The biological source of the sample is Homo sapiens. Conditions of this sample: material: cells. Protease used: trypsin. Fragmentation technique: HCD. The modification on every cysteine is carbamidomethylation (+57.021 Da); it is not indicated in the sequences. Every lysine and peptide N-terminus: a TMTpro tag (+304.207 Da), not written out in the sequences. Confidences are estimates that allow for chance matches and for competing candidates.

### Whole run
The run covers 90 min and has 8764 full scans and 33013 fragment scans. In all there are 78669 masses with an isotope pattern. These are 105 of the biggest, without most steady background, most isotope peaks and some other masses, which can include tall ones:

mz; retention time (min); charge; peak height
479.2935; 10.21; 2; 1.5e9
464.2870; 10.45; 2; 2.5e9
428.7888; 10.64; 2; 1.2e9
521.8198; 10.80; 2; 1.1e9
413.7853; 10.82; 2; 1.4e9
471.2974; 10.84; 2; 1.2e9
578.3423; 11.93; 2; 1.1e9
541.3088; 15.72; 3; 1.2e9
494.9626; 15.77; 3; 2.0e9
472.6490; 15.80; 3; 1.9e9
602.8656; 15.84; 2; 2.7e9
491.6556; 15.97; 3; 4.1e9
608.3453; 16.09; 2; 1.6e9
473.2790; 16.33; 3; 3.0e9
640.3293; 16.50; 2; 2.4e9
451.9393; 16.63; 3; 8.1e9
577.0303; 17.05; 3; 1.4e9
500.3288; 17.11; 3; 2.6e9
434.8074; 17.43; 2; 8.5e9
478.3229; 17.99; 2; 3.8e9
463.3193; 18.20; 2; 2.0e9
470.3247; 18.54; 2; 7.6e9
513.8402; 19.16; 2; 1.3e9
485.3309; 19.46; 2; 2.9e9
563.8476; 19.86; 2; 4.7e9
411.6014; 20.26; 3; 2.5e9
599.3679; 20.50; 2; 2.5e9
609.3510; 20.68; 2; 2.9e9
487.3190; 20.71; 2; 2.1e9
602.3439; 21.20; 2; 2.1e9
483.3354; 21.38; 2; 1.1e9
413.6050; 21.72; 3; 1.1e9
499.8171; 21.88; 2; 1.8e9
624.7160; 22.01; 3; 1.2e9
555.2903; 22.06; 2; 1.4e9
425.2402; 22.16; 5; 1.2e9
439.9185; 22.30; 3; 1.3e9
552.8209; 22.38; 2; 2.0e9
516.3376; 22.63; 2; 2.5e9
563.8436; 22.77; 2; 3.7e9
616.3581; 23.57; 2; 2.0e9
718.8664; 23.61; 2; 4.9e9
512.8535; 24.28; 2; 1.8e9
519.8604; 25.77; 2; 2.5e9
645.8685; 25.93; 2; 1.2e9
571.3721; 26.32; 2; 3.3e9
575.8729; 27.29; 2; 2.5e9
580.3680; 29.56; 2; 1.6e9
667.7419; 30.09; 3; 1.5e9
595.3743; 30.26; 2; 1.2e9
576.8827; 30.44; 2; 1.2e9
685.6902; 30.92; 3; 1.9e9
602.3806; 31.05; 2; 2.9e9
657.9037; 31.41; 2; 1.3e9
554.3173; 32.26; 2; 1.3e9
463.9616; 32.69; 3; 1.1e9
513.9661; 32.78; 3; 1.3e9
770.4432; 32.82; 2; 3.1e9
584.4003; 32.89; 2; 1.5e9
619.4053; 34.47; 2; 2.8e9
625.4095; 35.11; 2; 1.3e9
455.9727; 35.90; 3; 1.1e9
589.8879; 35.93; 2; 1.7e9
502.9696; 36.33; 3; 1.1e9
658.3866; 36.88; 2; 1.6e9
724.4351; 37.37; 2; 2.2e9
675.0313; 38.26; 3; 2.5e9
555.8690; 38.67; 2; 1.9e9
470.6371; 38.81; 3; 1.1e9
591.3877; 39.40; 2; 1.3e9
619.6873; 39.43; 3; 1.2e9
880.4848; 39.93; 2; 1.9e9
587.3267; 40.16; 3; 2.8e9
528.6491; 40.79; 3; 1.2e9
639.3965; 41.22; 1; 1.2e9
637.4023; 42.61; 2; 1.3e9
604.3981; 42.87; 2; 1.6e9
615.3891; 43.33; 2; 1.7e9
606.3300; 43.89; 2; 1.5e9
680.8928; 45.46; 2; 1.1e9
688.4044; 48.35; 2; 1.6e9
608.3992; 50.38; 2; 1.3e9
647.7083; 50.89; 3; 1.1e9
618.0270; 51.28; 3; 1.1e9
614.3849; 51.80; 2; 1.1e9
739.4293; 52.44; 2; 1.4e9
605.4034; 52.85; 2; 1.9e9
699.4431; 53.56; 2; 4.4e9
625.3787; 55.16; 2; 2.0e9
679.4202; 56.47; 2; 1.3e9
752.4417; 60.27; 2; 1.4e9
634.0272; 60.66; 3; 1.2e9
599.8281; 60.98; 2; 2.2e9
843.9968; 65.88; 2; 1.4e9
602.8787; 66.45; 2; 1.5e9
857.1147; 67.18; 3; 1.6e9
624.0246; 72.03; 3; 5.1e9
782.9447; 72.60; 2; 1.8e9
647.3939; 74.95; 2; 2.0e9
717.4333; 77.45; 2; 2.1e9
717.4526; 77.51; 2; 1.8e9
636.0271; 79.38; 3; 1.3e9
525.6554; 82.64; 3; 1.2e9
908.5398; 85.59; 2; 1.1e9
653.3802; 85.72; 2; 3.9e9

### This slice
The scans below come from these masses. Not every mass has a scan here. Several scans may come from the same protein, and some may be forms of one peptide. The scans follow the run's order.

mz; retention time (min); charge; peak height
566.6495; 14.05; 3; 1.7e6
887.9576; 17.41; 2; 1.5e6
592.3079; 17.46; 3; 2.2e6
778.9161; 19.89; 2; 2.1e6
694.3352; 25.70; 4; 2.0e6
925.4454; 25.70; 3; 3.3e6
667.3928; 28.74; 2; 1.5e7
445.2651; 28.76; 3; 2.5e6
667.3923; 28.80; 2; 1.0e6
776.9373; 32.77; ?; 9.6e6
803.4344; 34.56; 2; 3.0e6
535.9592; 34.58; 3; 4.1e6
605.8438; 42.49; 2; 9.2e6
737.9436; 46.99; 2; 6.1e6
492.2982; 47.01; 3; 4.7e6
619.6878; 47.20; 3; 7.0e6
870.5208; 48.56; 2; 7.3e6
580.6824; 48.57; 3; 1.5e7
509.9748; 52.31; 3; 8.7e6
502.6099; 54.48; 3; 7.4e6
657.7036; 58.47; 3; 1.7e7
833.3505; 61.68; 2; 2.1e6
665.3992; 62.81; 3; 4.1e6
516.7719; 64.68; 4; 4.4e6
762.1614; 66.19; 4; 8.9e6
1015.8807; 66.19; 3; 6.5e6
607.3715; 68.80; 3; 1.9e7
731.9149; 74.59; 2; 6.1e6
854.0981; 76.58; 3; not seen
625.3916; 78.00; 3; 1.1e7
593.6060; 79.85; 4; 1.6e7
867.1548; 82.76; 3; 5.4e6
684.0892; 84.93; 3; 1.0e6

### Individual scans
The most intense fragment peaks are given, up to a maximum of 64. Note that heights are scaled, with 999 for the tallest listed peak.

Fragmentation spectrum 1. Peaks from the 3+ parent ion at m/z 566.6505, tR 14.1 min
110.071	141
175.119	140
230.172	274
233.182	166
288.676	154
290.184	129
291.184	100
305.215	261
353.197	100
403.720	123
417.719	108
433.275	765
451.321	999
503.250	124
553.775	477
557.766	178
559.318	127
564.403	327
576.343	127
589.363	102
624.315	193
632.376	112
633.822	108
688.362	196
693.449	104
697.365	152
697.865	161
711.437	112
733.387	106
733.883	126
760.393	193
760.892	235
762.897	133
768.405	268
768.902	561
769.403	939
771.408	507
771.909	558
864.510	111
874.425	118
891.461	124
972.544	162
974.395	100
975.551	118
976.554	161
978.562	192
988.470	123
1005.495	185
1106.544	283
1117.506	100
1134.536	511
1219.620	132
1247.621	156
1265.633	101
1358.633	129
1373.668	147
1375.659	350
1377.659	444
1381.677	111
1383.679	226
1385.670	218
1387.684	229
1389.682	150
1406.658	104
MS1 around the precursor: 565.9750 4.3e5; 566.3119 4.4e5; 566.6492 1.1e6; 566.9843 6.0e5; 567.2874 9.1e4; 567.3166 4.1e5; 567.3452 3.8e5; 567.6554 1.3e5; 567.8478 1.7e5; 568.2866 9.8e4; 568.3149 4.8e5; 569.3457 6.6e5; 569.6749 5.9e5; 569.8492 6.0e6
ID: RDEEGNEIK (prob. 99%)
Protein: RNA polymerase-associated protein LEO1 (LEO1, Q8WVC0)
Annotation:
m/z 288.68: b2++
m/z 305.22: cleaved tag
m/z 353.20: b3++
m/z 417.72: b4++
m/z 451.32: y1
m/z 503.25: b6++
m/z 559.32: b2-NH3
m/z 564.40: y2
m/z 576.34: b2
m/z 624.32: b8++
m/z 688.36: b3-NH3
m/z 693.45: y3
m/z 864.51: y5
m/z 874.43: b5-NH3
m/z 975.55: y6-H2O
m/z 988.47: b6-NH3
m/z 1005.50: b6
m/z 1106.54: a7
m/z 1117.51: b7-NH3
m/z 1134.54: b7
m/z 1219.62: y8-H2O
m/z 1247.62: b8

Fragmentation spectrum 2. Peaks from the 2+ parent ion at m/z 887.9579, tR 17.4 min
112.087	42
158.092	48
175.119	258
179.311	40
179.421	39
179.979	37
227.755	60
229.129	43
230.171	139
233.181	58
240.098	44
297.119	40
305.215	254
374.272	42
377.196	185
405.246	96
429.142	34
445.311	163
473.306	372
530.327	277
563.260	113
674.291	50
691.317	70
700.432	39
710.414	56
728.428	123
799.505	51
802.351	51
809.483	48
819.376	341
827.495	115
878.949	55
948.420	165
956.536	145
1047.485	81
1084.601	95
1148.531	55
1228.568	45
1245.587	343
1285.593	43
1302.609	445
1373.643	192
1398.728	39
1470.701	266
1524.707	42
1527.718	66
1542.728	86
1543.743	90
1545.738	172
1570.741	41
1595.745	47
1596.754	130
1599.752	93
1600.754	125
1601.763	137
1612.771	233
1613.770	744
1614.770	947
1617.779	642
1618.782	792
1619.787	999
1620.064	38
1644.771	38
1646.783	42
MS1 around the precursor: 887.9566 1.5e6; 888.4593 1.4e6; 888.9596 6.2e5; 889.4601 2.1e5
ID: PAGPTVEQQGEMAR (prob. 99%)
Protein: Delta-1-pyrroline-5-carboxylate synthase (ALDH18A1, P54886)
Annotation:
m/z 112.09: Imm-R-NH3
m/z 158.09: y1-NH3
m/z 175.12: y1
m/z 229.13: y2-NH3
m/z 305.22: cleaved tag
m/z 374.27: a1
m/z 377.20: y3
m/z 445.31: a2
m/z 473.31: b2
m/z 530.33: b3
m/z 563.26: y5
m/z 674.29: y6-NH3
m/z 691.32: y6
m/z 700.43: a5
m/z 710.41: b5-H2O
m/z 728.43: b5
m/z 799.51: a6
m/z 802.35: y7-NH3
m/z 809.48: b6-H2O
m/z 819.38: y7
m/z 827.50: b6
m/z 878.95: p-H2O++
m/z 948.42: y8
m/z 956.54: b7
m/z 1047.49: y9
m/z 1084.60: b8
m/z 1148.53: y10
m/z 1228.57: y11-NH3
m/z 1245.59: y11
m/z 1285.59: y12-NH3
m/z 1302.61: y12
m/z 1373.64: y13
m/z 1398.73: b11

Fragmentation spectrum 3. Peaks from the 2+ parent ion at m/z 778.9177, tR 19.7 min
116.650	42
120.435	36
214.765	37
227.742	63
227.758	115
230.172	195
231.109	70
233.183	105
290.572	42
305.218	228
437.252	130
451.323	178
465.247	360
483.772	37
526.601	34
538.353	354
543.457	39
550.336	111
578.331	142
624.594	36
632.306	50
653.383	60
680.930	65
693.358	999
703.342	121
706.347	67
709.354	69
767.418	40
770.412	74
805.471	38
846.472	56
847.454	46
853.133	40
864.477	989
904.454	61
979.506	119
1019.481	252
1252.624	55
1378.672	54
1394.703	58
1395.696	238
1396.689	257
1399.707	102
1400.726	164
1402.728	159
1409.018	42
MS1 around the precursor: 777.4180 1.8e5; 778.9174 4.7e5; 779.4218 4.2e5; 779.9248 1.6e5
ID: CIDPNDSK (prob. 99%)
Protein: Prostaglandin E synthase 3 (PTGES3, Q15185)
Annotation:
m/z 305.22: cleaved tag
m/z 437.25: a1
m/z 451.32: y1
m/z 465.25: b1
m/z 538.35: y2
m/z 550.34: a2
m/z 578.33: b2
m/z 653.38: y3
m/z 693.36: b3
m/z 767.42: y4
m/z 846.47: y5-H2O
m/z 847.45: y5-NH3
m/z 864.48: y5
m/z 904.45: b5
m/z 979.51: y6
m/z 1019.48: b6

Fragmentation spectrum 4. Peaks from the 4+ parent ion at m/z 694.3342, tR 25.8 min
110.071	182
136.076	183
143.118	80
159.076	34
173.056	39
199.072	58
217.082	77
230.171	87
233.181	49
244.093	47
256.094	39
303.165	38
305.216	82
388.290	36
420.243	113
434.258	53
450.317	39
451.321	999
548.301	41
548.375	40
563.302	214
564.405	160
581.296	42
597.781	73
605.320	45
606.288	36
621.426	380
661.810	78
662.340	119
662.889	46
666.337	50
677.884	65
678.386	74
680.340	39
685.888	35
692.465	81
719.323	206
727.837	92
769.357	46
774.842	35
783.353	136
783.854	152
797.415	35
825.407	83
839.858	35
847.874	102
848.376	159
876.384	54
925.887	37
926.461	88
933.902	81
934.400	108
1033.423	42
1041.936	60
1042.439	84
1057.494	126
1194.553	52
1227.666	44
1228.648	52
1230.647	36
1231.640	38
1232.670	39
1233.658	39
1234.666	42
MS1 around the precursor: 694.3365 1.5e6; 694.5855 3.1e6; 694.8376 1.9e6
ID: DQGGYTMHQDQEGDTDAGLK (prob. 99%)
Protein: Microtubule-associated protein tau (MAPT, P10636)
Annotation:
m/z 110.07: Imm-H
m/z 136.08: Imm-Y
m/z 173.06: int(GD)
m/z 199.07: int(DT-H2O)
m/z 217.08: int(DT)
m/z 244.09: int(QD)
m/z 305.22: cleaved tag
m/z 420.24: b1
m/z 451.32: y1
m/z 548.30: b2
m/z 564.41: y2
m/z 597.78: b8++
m/z 605.32: b3
m/z 621.43: y3
m/z 661.81: b9++
m/z 662.34: b4
m/z 692.47: y4
m/z 719.32: b10++
m/z 774.84: b11-NH3++
m/z 783.35: b11++
m/z 783.85: b11++ iso1
m/z 797.42: a5
m/z 825.41: b5
m/z 847.87: b12++
m/z 848.38: b12++ iso1
m/z 876.38: b13++
m/z 926.46: b6
m/z 933.90: b14++
m/z 934.40: b14++ iso1
m/z 1033.42: b16-NH3++
m/z 1041.94: b16++
m/z 1042.44: b16++ iso1
m/z 1057.49: b7
m/z 1194.55: b8

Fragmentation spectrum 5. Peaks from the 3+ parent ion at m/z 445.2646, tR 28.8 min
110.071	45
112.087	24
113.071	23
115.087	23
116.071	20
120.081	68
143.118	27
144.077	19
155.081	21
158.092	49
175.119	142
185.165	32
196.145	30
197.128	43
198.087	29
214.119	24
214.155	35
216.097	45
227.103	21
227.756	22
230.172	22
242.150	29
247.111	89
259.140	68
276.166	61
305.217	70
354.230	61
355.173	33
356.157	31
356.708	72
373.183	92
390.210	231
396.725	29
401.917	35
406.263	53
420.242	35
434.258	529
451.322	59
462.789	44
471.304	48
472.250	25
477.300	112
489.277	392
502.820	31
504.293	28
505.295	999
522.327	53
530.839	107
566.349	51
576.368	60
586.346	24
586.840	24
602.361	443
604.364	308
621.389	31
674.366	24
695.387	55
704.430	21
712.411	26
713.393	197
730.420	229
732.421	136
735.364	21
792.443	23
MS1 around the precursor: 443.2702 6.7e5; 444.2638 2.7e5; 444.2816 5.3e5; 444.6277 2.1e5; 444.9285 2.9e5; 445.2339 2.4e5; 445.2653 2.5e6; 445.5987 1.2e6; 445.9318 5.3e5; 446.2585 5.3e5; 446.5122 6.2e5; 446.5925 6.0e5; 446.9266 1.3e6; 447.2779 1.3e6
ID: EAVQLVNTR (prob. 99%)
Protein: Delta-1-pyrroline-5-carboxylate synthase (ALDH18A1, P54886)
Annotation:
m/z 112.09: Imm-R-NH3
m/z 158.09: y1-NH3
m/z 175.12: y1
m/z 198.09: int(NT-H2O)
m/z 214.12: int(VN)
m/z 214.16: int(QL-CO)
m/z 216.10: int(NT)
m/z 242.15: int(QL)
m/z 259.14: y2-NH3
m/z 276.17: y2
m/z 305.22: cleaved tag
m/z 356.71: y6-H2O++
m/z 373.18: y3-NH3
m/z 390.21: y3
m/z 406.26: a1
m/z 434.26: b1
m/z 472.25: y4-NH3
m/z 477.30: a2
m/z 489.28: y4
m/z 505.30: b2
m/z 576.37: a3
m/z 586.35: b3-H2O
m/z 602.36: y5
m/z 604.36: b3
m/z 704.43: a4
m/z 712.41: y6-H2O
m/z 713.39: y6-NH3
m/z 730.42: y6
m/z 732.42: b4

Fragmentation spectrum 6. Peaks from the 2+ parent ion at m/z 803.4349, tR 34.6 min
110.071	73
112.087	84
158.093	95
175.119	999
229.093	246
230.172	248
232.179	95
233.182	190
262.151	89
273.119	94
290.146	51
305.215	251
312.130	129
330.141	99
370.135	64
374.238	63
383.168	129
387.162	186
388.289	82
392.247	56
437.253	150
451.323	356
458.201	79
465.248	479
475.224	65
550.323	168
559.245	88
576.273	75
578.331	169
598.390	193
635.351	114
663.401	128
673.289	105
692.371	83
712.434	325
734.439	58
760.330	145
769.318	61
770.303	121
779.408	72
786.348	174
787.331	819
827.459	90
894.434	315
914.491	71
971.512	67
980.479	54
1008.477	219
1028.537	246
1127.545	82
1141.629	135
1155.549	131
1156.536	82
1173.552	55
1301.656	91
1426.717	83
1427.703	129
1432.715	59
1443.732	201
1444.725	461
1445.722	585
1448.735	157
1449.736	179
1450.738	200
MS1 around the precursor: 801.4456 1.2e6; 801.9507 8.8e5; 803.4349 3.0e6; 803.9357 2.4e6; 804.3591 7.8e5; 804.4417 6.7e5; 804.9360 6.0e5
ID: CLGGSDNFK (prob. 99%)
Protein: Prostaglandin E synthase 3 (PTGES3, Q15185)
Annotation:
m/z 305.22: cleaved tag
m/z 437.25: a1
m/z 451.32: y1
m/z 465.25: b1
m/z 578.33: b2
m/z 598.39: y2
m/z 635.35: b3
m/z 692.37: b4
m/z 712.43: y3
m/z 779.41: b5
m/z 827.46: y4
m/z 894.43: b6
m/z 914.49: y5
m/z 971.51: y6
m/z 980.48: a7
m/z 1008.48: b7
m/z 1028.54: y7
m/z 1127.55: a8
m/z 1141.63: y8
m/z 1155.55: b8

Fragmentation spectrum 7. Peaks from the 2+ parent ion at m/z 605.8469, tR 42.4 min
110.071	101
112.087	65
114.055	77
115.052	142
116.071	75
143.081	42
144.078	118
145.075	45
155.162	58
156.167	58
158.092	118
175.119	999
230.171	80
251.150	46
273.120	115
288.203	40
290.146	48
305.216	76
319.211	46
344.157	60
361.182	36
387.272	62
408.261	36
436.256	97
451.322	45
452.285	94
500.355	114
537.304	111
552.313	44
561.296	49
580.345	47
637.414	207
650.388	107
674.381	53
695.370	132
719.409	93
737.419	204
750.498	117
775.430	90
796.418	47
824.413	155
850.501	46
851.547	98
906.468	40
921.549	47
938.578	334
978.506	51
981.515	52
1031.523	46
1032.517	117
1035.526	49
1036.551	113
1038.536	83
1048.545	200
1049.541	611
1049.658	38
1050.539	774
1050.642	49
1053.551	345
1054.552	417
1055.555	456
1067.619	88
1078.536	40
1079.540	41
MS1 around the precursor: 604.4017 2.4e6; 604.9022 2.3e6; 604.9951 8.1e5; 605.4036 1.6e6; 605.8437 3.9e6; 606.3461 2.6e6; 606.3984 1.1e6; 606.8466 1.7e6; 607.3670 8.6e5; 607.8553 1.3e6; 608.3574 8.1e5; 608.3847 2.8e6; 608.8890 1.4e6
ID: MTLSLADR (prob. 99%)
Protein: RNA polymerase-associated protein LEO1 (LEO1, Q8WVC0)
Annotation:
m/z 112.09: Imm-R-NH3
m/z 158.09: y1-NH3
m/z 175.12: y1
m/z 273.12: y2-NH3
m/z 290.15: y2
m/z 305.22: cleaved tag
m/z 344.16: y3-NH3
m/z 361.18: y3
m/z 408.26: a1
m/z 436.26: b1
m/z 537.30: b2
m/z 561.30: y5
m/z 650.39: b3
m/z 674.38: y6
m/z 719.41: b4-H2O
m/z 737.42: b4
m/z 775.43: y7
m/z 850.50: b5
m/z 921.55: b6

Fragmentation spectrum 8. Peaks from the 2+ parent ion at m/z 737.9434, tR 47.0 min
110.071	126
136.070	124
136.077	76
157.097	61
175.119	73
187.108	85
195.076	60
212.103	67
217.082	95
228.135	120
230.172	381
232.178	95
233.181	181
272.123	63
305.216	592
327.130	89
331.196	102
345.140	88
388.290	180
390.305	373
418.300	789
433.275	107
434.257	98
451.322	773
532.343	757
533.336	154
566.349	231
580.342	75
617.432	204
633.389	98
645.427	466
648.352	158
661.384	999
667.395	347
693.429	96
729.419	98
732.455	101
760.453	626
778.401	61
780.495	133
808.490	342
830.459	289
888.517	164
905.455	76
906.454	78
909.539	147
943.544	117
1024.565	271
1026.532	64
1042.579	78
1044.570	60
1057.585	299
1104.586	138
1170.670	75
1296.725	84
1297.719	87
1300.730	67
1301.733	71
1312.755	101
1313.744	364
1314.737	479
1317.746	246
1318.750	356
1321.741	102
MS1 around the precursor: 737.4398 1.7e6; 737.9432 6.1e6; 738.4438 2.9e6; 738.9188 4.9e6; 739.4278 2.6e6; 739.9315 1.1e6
ID: INLYTDK (prob. 99%)
Protein: TATA-binding protein-associated factor 2N (TAF15, Q92804)
Annotation:
m/z 136.08: Imm-Y
m/z 217.08: int(TD)
m/z 228.14: int(NL)
m/z 305.22: cleaved tag
m/z 390.31: a1
m/z 418.30: b1
m/z 451.32: y1
m/z 532.34: b2
m/z 566.35: y2
m/z 617.43: a3
m/z 645.43: b3
m/z 667.40: y3
m/z 780.50: a4
m/z 808.49: b4
m/z 830.46: y4
m/z 909.54: b5
m/z 943.54: y5
m/z 1024.57: b6
m/z 1057.59: y6

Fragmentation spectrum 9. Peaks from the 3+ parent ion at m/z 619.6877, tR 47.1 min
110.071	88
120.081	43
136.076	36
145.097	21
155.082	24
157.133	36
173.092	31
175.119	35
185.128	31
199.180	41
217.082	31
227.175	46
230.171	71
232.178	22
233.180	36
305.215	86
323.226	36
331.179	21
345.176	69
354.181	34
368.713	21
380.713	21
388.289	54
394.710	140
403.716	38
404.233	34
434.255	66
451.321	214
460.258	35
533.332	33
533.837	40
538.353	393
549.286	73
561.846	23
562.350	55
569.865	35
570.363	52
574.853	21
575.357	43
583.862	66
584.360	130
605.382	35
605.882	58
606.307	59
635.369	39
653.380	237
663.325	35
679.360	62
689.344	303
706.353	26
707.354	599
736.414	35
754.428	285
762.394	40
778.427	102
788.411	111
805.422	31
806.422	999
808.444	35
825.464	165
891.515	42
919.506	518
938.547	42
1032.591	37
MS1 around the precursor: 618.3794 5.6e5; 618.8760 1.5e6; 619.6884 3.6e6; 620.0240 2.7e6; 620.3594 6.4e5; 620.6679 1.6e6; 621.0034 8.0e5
ID: EDGTVLLATDSK (prob. 99%)
Protein: Nuclear receptor subfamily 2 group C member 2 (NR2C2, P49116)
Annotation:
m/z 145.10: int(AT-CO)
m/z 155.08: int(AT-H2O)
m/z 157.13: int(LA-CO)
m/z 173.09: int(AT)
m/z 185.13: int(LA)
m/z 199.18: int(LL-CO)
m/z 217.08: int(TD)
m/z 227.18: int(LL)
m/z 305.22: cleaved tag
m/z 368.71: y4-H2O++
m/z 404.23: y5-H2O++
m/z 434.26: b1
m/z 451.32: y1
m/z 538.35: y2
m/z 549.29: b2
m/z 606.31: b3
m/z 635.37: y3-H2O
m/z 653.38: y3
m/z 679.36: a4
m/z 689.34: b4-H2O
m/z 707.35: b4
m/z 736.41: y4-H2O
m/z 754.43: y4
m/z 778.43: a5
m/z 788.41: b5-H2O
m/z 806.42: b5
m/z 808.44: y5-NH3
m/z 825.46: y5
m/z 891.52: a6
m/z 919.51: b6
m/z 938.55: y6
m/z 1032.59: b7

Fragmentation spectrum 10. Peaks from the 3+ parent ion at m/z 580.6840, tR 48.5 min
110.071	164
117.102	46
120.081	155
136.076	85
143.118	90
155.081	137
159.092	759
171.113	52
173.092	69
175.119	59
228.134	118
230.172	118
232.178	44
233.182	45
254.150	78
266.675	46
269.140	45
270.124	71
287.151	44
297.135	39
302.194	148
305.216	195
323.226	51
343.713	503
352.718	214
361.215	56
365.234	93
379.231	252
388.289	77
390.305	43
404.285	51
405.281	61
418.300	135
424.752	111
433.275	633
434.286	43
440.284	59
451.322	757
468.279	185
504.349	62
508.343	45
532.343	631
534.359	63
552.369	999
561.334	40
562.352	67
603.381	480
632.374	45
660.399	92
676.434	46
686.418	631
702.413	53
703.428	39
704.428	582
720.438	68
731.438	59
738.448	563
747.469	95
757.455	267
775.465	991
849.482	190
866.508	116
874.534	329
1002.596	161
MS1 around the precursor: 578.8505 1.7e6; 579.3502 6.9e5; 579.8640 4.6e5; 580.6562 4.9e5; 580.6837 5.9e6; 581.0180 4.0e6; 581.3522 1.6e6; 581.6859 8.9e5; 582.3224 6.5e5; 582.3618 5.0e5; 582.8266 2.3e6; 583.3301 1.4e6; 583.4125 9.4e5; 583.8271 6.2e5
ID: QVATAVQWTK (prob. 99%)
Protein: Integrin alpha-5 (ITGA5, P08648)
Annotation:
m/z 143.12: int(VA-CO)
m/z 155.08: int(AT-H2O)
m/z 159.09: Imm-W
m/z 171.11: int(VA)
m/z 173.09: int(AT)
m/z 228.13: int(VQ)
m/z 305.22: cleaved tag
m/z 361.22: y3-NH3++
m/z 405.28: a1
m/z 424.75: y4-H2O++
m/z 433.28: b1
m/z 451.32: y1
m/z 504.35: a2
m/z 532.34: b2
m/z 534.36: y2-H2O
m/z 552.37: y2
m/z 603.38: b3
m/z 676.43: a4
m/z 686.42: b4-H2O
m/z 704.43: b4
m/z 720.44: y3-H2O
m/z 738.45: y3
m/z 747.47: a5
m/z 757.46: b5-H2O
m/z 775.47: b5
m/z 849.48: y4-NH3
m/z 866.51: y4
m/z 874.53: b6
m/z 1002.60: b7

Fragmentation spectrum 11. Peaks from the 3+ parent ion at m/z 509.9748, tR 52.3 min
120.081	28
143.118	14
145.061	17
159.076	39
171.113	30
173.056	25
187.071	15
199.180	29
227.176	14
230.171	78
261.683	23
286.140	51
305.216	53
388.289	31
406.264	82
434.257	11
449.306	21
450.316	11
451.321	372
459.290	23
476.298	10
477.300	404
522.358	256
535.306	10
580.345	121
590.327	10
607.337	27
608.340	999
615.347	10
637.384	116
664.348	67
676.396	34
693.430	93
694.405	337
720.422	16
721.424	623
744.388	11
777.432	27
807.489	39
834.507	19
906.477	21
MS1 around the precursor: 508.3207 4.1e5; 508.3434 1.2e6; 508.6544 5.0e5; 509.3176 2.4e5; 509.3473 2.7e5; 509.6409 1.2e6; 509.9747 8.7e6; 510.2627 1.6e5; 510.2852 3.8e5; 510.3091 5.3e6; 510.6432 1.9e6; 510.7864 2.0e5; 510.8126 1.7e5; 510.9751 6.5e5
ID: TAMLLGDAK (prob. 99%)
Protein: NAD(P) transhydrogenase, mitochondrial (NNT, Q13423)
Annotation:
m/z 143.12: int(LG-CO)
m/z 145.06: int(GD-CO)
m/z 159.08: int(DA-CO)
m/z 171.11: int(LG)
m/z 173.06: int(GD)
m/z 187.07: int(DA)
m/z 199.18: int(LL-CO)
m/z 227.18: int(LL)
m/z 261.68: y2++
m/z 286.14: int(LGD)
m/z 305.22: cleaved tag
m/z 406.26: b1
m/z 449.31: a2
m/z 451.32: y1
m/z 459.29: b2-H2O
m/z 477.30: b2
m/z 522.36: y2
m/z 580.35: a3
m/z 590.33: b3-H2O
m/z 608.34: b3
m/z 637.38: y3
m/z 676.40: y4-H2O
m/z 693.43: a4
m/z 694.41: y4
m/z 721.42: b4
m/z 807.49: y5
m/z 834.51: b5

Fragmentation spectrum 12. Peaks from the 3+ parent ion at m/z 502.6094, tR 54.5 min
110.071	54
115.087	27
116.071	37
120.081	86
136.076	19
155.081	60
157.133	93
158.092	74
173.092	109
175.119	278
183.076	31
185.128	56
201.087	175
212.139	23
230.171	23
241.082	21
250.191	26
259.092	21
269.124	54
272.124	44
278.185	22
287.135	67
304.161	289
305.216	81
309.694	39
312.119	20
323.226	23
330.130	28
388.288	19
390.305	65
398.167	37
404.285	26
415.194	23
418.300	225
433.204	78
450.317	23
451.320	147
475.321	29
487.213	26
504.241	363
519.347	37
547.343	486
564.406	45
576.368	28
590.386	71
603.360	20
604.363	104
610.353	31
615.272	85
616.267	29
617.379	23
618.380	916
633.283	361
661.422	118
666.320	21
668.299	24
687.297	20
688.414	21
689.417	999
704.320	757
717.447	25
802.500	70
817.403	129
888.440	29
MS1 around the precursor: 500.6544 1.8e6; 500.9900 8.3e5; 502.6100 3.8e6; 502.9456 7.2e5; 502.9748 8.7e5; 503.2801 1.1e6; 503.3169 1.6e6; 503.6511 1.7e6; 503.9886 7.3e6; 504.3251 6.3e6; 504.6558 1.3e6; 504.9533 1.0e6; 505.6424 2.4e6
ID: LEAAIAEAEER (prob. 99%)
Protein: Keratin, type II cytoskeletal 7 (KRT7, P08729) (or a close relative)
Annotation:
m/z 157.13: int(AI-CO)
m/z 158.09: y1-NH3
m/z 173.09: int(EA-CO)
m/z 175.12: y1
m/z 183.08: int(EA-H2O)
m/z 185.13: int(AI)
m/z 201.09: int(EA)
m/z 241.08: int(EE-H2O)
m/z 259.09: int(EE)
m/z 272.12: int(EAA)
m/z 287.14: y2-NH3
m/z 304.16: y2
m/z 305.22: cleaved tag
m/z 312.12: int(EAE-H2O)
m/z 330.13: int(EAE)
m/z 390.31: a1
m/z 415.19: y3-H2O
m/z 418.30: b1
m/z 433.20: y3
m/z 487.21: y4-NH3
m/z 504.24: y4
m/z 519.35: a2
m/z 547.34: b2
m/z 590.39: a3
m/z 615.27: y5-H2O
m/z 618.38: b3
m/z 633.28: y5
m/z 661.42: a4
m/z 687.30: y6-NH3
m/z 689.42: b4
m/z 704.32: y6
m/z 802.50: b5
m/z 817.40: y7
m/z 888.44: y8

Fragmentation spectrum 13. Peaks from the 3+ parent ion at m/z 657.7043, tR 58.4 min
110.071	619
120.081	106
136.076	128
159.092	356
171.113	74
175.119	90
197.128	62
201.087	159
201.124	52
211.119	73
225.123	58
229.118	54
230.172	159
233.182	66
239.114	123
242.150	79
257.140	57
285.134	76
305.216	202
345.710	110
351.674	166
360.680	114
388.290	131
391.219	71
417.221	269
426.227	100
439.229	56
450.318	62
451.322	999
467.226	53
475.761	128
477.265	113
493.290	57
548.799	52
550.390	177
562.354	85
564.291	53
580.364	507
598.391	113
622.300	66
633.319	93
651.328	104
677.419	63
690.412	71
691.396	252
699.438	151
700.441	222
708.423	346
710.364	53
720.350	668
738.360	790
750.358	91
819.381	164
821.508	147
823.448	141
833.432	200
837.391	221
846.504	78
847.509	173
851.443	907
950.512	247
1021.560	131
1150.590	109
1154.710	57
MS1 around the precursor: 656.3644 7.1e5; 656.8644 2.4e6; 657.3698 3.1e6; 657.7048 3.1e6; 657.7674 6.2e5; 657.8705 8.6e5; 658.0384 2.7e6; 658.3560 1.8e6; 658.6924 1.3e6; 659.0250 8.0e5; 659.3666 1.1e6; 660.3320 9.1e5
ID: GDSSSLVAELQEK (prob. 99%)
Protein: RB1-inducible coiled-coil protein 1 (RB1CC1, Q8TDY2)
Annotation:
m/z 171.11: int(VA)
m/z 201.09: int(AE)
m/z 201.12: int(SL)
m/z 242.15: int(LQ)
m/z 305.22: cleaved tag
m/z 345.71: y3-H2O++
m/z 451.32: y1
m/z 477.27: b2
m/z 562.35: y2-H2O
m/z 564.29: b3
m/z 580.36: y2
m/z 633.32: b4-H2O
m/z 651.33: b4
m/z 690.41: y3-H2O
m/z 691.40: y3-NH3
m/z 708.42: y3
m/z 710.36: a5
m/z 720.35: b5-H2O
m/z 738.36: b5
m/z 821.51: y4
m/z 823.45: a6
m/z 833.43: b6-H2O
m/z 851.44: b6
m/z 950.51: b7
m/z 1021.56: b8
m/z 1150.59: b9

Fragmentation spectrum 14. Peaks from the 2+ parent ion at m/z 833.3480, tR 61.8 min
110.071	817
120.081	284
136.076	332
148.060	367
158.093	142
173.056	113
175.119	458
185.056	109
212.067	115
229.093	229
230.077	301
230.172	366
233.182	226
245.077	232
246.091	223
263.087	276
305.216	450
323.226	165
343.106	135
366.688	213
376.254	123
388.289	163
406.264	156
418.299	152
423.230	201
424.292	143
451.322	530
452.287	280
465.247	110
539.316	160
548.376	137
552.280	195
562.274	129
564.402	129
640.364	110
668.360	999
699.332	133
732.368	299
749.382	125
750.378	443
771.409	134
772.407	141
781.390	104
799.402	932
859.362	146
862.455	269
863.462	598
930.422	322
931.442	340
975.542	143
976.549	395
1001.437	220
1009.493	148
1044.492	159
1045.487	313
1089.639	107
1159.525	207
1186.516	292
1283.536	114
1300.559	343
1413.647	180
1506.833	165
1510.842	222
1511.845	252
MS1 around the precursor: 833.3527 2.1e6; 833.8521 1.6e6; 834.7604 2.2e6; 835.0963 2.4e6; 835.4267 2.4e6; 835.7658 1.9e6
ID: FSEMMNNMGGDE (prob. 99%)
Protein: Prostaglandin E synthase 3 (PTGES3, Q15185)
Annotation:
m/z 120.08: Imm-F
m/z 148.06: y1
m/z 230.08: int(GGD)
m/z 245.08: y2-H2O
m/z 246.09: int(MGG)
m/z 263.09: y2
m/z 305.22: cleaved tag
m/z 424.29: a1
m/z 452.29: b1
m/z 539.32: b2
m/z 640.36: a3
m/z 668.36: b3
m/z 771.41: a4
m/z 781.39: b4-H2O
m/z 799.40: b4
m/z 930.42: b5
m/z 1044.49: b6

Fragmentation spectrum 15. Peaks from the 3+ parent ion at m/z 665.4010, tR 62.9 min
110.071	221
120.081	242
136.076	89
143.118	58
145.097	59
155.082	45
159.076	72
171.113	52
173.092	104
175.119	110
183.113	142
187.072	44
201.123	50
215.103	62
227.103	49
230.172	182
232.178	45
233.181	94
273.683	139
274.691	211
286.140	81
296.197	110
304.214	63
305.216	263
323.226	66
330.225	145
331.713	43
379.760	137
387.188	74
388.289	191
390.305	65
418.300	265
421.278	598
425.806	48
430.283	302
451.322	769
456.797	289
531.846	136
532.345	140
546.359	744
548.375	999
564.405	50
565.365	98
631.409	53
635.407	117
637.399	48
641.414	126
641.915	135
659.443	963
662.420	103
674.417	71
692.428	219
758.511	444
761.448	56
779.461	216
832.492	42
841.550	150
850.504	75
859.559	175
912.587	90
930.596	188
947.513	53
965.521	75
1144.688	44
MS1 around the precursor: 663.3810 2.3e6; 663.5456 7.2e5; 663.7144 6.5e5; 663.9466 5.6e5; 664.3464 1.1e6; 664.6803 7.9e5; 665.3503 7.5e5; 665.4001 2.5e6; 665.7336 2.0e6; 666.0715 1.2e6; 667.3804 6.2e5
ID: IQIVTAVDASGSPK (prob. 99%)
Protein: Nuclear receptor subfamily 2 group C member 2 (NR2C2, P49116)
Annotation:
m/z 143.12: int(AV-CO)
m/z 145.10: int(TA-CO)
m/z 155.08: int(TA-H2O)
m/z 159.08: int(AS)
m/z 171.11: int(AV)
m/z 173.09: int(TA)
m/z 183.11: int(VT-H2O)
m/z 187.07: int(DA)
m/z 201.12: int(VT)
m/z 215.10: int(VD)
m/z 274.69: y2++
m/z 286.14: int(AVD)
m/z 305.22: cleaved tag
m/z 387.19: int(TAVD)
m/z 390.31: a1
m/z 418.30: b1
m/z 451.32: y1
m/z 546.36: b2
m/z 548.38: y2
m/z 635.41: y3
m/z 659.44: b3
m/z 674.42: y4-H2O
m/z 692.43: y4
m/z 758.51: b4
m/z 761.45: y5-H2O
m/z 779.46: y5
m/z 832.49: y6-H2O
m/z 841.55: b5-H2O
m/z 850.50: y6
m/z 859.56: b5
m/z 912.59: b6-H2O
m/z 930.60: b6
m/z 947.51: y7-H2O
m/z 965.52: y7
m/z 1144.69: b8

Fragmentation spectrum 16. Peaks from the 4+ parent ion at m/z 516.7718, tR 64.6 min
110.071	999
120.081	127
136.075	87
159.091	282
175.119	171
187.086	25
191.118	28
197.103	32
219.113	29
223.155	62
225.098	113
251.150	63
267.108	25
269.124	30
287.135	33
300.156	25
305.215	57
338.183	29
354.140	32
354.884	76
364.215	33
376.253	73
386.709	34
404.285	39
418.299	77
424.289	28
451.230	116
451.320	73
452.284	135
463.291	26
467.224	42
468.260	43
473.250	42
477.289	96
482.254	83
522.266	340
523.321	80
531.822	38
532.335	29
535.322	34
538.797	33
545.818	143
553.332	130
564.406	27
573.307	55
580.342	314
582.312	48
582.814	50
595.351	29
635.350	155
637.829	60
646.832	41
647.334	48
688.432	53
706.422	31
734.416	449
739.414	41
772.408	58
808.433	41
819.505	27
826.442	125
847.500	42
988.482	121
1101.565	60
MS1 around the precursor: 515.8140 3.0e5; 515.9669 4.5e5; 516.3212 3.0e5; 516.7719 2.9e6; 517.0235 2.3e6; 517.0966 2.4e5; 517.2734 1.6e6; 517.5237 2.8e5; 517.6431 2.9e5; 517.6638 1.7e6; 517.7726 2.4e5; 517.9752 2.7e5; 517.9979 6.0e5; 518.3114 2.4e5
ID: FTWSHLSEHLAFER (prob. 99%)
Protein: Activator of basal transcription 1 (ABT1, Q9ULW3)
Annotation:
m/z 110.07: Imm-H
m/z 120.08: Imm-F
m/z 159.09: Imm-W
m/z 175.12: y1
m/z 191.12: int(AF-CO)
m/z 197.10: int(SH-CO)
m/z 219.11: int(AF)
m/z 223.16: int(HL-CO)
m/z 225.10: int(SH)
m/z 251.15: int(HL)
m/z 267.11: int(EH)
m/z 287.14: y2-NH3
m/z 305.22: cleaved tag
m/z 338.18: int(SHL)
m/z 354.14: int(SEH)
m/z 386.71: y6++
m/z 424.29: a1
m/z 451.23: y3
m/z 452.28: b1
m/z 467.22: int(HLSE)
m/z 473.25: b5-H2O++
m/z 482.25: b5++
m/z 522.27: y4
m/z 535.32: b2-H2O
m/z 538.80: b6++
m/z 553.33: b2
m/z 573.31: b7-H2O++
m/z 582.31: b7++
m/z 582.81: b7++ iso1
m/z 635.35: y5
m/z 637.83: b8-H2O++
m/z 646.83: b8++
m/z 647.33: b8++ iso1
m/z 739.41: b3
m/z 772.41: y6
m/z 808.43: b4-H2O
m/z 826.44: b4
m/z 988.48: y8
m/z 1101.57: y9

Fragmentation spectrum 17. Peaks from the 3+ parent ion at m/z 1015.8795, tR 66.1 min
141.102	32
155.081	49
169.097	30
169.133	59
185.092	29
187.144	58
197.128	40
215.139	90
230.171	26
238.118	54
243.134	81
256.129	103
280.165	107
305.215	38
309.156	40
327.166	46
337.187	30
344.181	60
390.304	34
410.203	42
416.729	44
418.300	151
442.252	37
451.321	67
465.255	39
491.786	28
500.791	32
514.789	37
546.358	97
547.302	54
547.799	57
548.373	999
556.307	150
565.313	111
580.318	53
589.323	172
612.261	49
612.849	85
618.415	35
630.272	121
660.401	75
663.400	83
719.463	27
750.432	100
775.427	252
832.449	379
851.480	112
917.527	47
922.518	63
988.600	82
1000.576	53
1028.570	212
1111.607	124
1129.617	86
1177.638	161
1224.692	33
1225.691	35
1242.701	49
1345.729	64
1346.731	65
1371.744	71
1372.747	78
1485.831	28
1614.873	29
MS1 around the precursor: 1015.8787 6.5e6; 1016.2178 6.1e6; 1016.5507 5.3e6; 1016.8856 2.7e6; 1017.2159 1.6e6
ID: IQNDGPVTIELESPAPGTATSDPK (prob. 99%)
Protein: D-aminoacyl-tRNA deacylase 1 (DTD1, Q8TEA8)
Annotation:
m/z 141.10: int(PA-CO)
m/z 155.08: int(GP)
m/z 169.10: int(PA)
m/z 169.13: int(PV-CO)
m/z 185.09: int(SP)
m/z 187.14: int(TI-CO)
m/z 197.13: int(PV)
m/z 215.14: int(TI)
m/z 238.12: int(SPA-H2O)
m/z 243.13: int(IE)
m/z 256.13: int(SPA)
m/z 305.22: cleaved tag
m/z 327.17: int(APGT)
m/z 344.18: int(TIE)
m/z 390.30: a1
m/z 418.30: b1
m/z 451.32: y1
m/z 546.36: b2
m/z 548.37: y2
m/z 580.32: y9-H2O++
m/z 589.32: y9++
m/z 660.40: b3
m/z 663.40: y3
m/z 750.43: y4
m/z 775.43: b4
m/z 832.45: b5
m/z 851.48: y5
m/z 922.52: y6
m/z 1000.58: a7
m/z 1028.57: b7
m/z 1111.61: b8-H2O
m/z 1129.62: b8
m/z 1177.64: y9
m/z 1224.69: b9-H2O
m/z 1225.69: b9-H2O iso1
m/z 1242.70: b9
m/z 1345.73: y11
m/z 1346.73: y11 iso1
m/z 1371.74: b10
m/z 1372.75: b10 iso1

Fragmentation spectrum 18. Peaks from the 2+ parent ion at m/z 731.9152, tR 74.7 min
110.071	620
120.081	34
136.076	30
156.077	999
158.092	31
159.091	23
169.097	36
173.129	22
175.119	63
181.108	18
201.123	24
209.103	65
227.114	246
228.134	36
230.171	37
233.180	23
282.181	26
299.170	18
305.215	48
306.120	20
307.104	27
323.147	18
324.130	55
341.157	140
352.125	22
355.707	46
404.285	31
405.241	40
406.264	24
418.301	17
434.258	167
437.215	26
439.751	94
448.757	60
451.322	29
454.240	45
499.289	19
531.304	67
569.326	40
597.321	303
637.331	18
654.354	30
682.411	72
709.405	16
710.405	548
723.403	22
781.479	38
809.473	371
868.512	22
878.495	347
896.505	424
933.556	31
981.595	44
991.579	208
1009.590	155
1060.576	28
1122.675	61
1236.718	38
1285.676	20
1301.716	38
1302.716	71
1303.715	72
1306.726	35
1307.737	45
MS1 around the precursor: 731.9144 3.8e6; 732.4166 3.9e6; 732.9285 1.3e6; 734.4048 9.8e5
ID: EYLVSLINAH (prob. 99%)
Protein: E3 ubiquitin-protein ligase RNF31 (RNF31, Q96EP0)
Annotation:
m/z 110.07: Imm-H
m/z 136.08: Imm-Y
m/z 156.08: y1
m/z 173.13: int(SL-CO)
m/z 201.12: int(SL)
m/z 209.10: y2-H2O
m/z 227.11: y2
m/z 228.13: int(IN)
m/z 299.17: int(INA)
m/z 305.22: cleaved tag
m/z 323.15: y3-H2O
m/z 324.13: y3-NH3
m/z 341.16: y3
m/z 406.26: a1
m/z 434.26: b1
m/z 437.22: y4-NH3
m/z 454.24: y4
m/z 569.33: a2
m/z 597.32: b2
m/z 637.33: y6-NH3
m/z 654.35: y6
m/z 682.41: a3
m/z 710.41: b3
m/z 723.40: p-NH3++
m/z 781.48: a4
m/z 809.47: b4
m/z 868.51: a5
m/z 878.50: b5-H2O
m/z 896.51: b5
m/z 981.60: a6
m/z 991.58: b6-H2O
m/z 1009.59: b6
m/z 1122.68: b7
m/z 1236.72: b8

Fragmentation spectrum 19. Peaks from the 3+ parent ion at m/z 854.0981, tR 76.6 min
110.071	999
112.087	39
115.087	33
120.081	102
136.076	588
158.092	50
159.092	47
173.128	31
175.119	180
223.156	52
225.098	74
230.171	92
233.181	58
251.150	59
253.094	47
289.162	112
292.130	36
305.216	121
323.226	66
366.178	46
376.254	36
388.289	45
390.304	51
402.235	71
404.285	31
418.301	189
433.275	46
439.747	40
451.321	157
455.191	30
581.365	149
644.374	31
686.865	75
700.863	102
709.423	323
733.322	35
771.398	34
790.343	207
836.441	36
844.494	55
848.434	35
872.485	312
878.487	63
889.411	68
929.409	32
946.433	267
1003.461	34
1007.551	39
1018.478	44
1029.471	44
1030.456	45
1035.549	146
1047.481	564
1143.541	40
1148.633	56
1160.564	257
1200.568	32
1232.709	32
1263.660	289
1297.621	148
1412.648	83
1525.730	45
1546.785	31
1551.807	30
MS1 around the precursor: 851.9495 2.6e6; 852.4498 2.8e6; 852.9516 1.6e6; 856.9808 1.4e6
ID: LYQYYLDHLTGVGNNSEGGR (prob. 99%)
Protein: Transcriptional regulator ATRX (ATRX, P46100)
Annotation:
m/z 110.07: Imm-H
m/z 112.09: Imm-R-NH3
m/z 136.08: Imm-Y
m/z 158.09: y1-NH3
m/z 175.12: y1
m/z 223.16: int(HL-CO)
m/z 225.10: int(DH-CO)
m/z 251.15: int(HL)
m/z 253.09: int(DH)
m/z 289.16: y3
m/z 292.13: int(YQ)
m/z 305.22: cleaved tag
m/z 366.18: int(LDH)
m/z 390.30: a1
m/z 418.30: b1
m/z 455.19: int(YQY)
m/z 581.37: b2
m/z 700.86: b8++
m/z 709.42: b3
m/z 733.32: y7
m/z 790.34: y8
m/z 836.44: b11++
m/z 844.49: a4
m/z 872.49: b4
m/z 889.41: y9
m/z 929.41: y10-NH3
m/z 946.43: y10
m/z 1007.55: a5
m/z 1029.47: y11-H2O
m/z 1030.46: y11-NH3
m/z 1035.55: b5
m/z 1047.48: y11
m/z 1143.54: y12-NH3
m/z 1148.63: b6
m/z 1160.56: y12
m/z 1263.66: b7
m/z 1297.62: y13
m/z 1412.65: y14
m/z 1525.73: y15

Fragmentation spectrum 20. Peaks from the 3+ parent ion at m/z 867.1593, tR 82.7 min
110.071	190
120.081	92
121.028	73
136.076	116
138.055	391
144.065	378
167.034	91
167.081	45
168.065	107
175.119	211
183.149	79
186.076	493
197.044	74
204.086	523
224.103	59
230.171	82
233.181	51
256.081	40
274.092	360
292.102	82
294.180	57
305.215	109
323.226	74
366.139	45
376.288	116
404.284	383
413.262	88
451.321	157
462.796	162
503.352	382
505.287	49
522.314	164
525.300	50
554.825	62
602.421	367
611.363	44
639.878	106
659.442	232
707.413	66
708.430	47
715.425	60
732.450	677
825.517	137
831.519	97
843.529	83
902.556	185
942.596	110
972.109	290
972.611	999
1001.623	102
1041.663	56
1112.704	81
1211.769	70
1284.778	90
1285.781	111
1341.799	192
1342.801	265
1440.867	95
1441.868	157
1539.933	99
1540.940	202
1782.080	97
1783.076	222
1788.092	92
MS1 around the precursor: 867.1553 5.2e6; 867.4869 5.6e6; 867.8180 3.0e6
ID: none found

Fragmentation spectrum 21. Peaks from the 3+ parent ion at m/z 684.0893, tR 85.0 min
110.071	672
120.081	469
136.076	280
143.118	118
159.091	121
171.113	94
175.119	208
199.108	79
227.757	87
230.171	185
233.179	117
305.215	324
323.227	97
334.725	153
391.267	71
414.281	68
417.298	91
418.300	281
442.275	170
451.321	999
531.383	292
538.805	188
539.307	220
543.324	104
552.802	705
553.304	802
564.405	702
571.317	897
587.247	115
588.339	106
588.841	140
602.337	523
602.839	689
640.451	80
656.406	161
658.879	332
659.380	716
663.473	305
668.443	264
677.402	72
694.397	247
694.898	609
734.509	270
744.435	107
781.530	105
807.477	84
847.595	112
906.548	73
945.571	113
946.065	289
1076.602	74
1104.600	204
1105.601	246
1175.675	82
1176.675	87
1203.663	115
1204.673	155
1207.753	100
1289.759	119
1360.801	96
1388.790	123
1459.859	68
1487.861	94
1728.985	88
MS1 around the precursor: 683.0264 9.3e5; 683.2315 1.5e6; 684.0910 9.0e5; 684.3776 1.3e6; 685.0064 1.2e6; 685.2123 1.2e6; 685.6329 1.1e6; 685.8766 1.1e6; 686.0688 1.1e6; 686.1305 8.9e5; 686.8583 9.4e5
ID: GRGELASEVLAVLK (prob. 90%)
Protein: Serine/threonine-protein kinase N3 (PKN3, Q6P5Z2)
Annotation:
m/z 305.22: cleaved tag
m/z 451.32: y1
m/z 552.80: b8++
m/z 553.30: b8++ iso1
m/z 564.41: y2
m/z 602.34: b9++
m/z 602.84: b9++ iso1
m/z 658.88: b10++
m/z 663.47: y3
m/z 694.40: b11++
m/z 734.51: y4
m/z 847.60: y5
m/z 1076.60: a8
m/z 1104.60: b8
m/z 1105.60: b8 iso1
m/z 1175.68: a9
m/z 1176.68: a9 iso1
m/z 1203.66: b9
m/z 1204.67: b9 iso1

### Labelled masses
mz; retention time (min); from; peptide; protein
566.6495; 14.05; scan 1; RDEEGNEIK; LEO1
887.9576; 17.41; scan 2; PAGPTVEQQGEMAR; ALDH18A1
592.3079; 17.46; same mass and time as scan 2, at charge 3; PAGPTVEQQGEMAR; ALDH18A1
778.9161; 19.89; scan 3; CIDPNDSK; PTGES3
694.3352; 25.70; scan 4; DQGGYTMHQDQEGDTDAGLK; MAPT
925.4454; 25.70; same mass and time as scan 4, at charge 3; DQGGYTMHQDQEGDTDAGLK; MAPT
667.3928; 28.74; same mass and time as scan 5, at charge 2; EAVQLVNTR; ALDH18A1
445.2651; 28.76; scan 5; EAVQLVNTR; ALDH18A1
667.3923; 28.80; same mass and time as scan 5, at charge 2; EAVQLVNTR; ALDH18A1
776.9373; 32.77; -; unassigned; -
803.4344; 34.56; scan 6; CLGGSDNFK; PTGES3
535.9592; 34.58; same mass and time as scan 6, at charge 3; CLGGSDNFK; PTGES3
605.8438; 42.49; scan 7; MTLSLADR; LEO1
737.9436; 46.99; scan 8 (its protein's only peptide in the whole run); INLYTDK; TAF15 (rests on one peptide)
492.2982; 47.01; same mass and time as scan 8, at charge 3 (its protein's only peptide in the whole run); INLYTDK; TAF15 (rests on one peptide)
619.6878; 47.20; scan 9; EDGTVLLATDSK; NR2C2
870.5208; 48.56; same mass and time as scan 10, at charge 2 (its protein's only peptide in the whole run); QVATAVQWTK; ITGA5 (rests on one peptide)
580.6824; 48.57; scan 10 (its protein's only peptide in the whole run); QVATAVQWTK; ITGA5 (rests on one peptide)
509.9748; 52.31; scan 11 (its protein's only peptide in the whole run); TAMLLGDAK; NNT (rests on one peptide)
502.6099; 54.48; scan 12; LEAAIAEAEER; KRT7 (or a close relative)
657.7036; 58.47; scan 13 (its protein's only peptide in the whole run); GDSSSLVAELQEK; RB1CC1 (rests on one peptide)
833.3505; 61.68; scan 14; FSEMMNNMGGDE; PTGES3
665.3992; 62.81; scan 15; IQIVTAVDASGSPK; NR2C2
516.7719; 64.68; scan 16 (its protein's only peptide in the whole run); FTWSHLSEHLAFER; ABT1 (rests on one peptide)
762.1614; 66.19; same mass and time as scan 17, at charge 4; IQNDGPVTIELESPAPGTATSDPK; DTD1
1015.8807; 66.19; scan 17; IQNDGPVTIELESPAPGTATSDPK; DTD1
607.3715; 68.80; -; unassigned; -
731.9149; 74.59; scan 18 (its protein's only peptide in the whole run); EYLVSLINAH; RNF31 (rests on one peptide)
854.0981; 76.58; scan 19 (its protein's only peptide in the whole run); LYQYYLDHLTGVGNNSEGGR; ATRX (rests on one peptide)
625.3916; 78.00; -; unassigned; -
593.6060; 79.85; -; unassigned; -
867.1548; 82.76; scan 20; unassigned; -
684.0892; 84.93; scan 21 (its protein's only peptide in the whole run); GRGELASEVLAVLK; PKN3 (rests on one peptide)

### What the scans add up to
- Scans 1 and 7: 2 peptides of RNA polymerase-associated protein LEO1 (LEO1, Q8WVC0). These scans cover residues 426-434 and 504-511 of its 666 residues.
- Scans 2 and 5: 2 peptides of Delta-1-pyrroline-5-carboxylate synthase (ALDH18A1, P54886). These scans cover residues 358-371 and 531-539 of its 795 residues.
- Scans 3, 6 and 14: 3 peptides of Prostaglandin E synthase 3 (PTGES3, Q15185). These scans cover residues 40-48, 58-65 and 123-134 of its 160 residues.
- Scans 9 and 15: 2 peptides of Nuclear receptor subfamily 2 group C member 2 (NR2C2, P49116). These scans cover residues 35-48 and 255-266 of its 596 residues.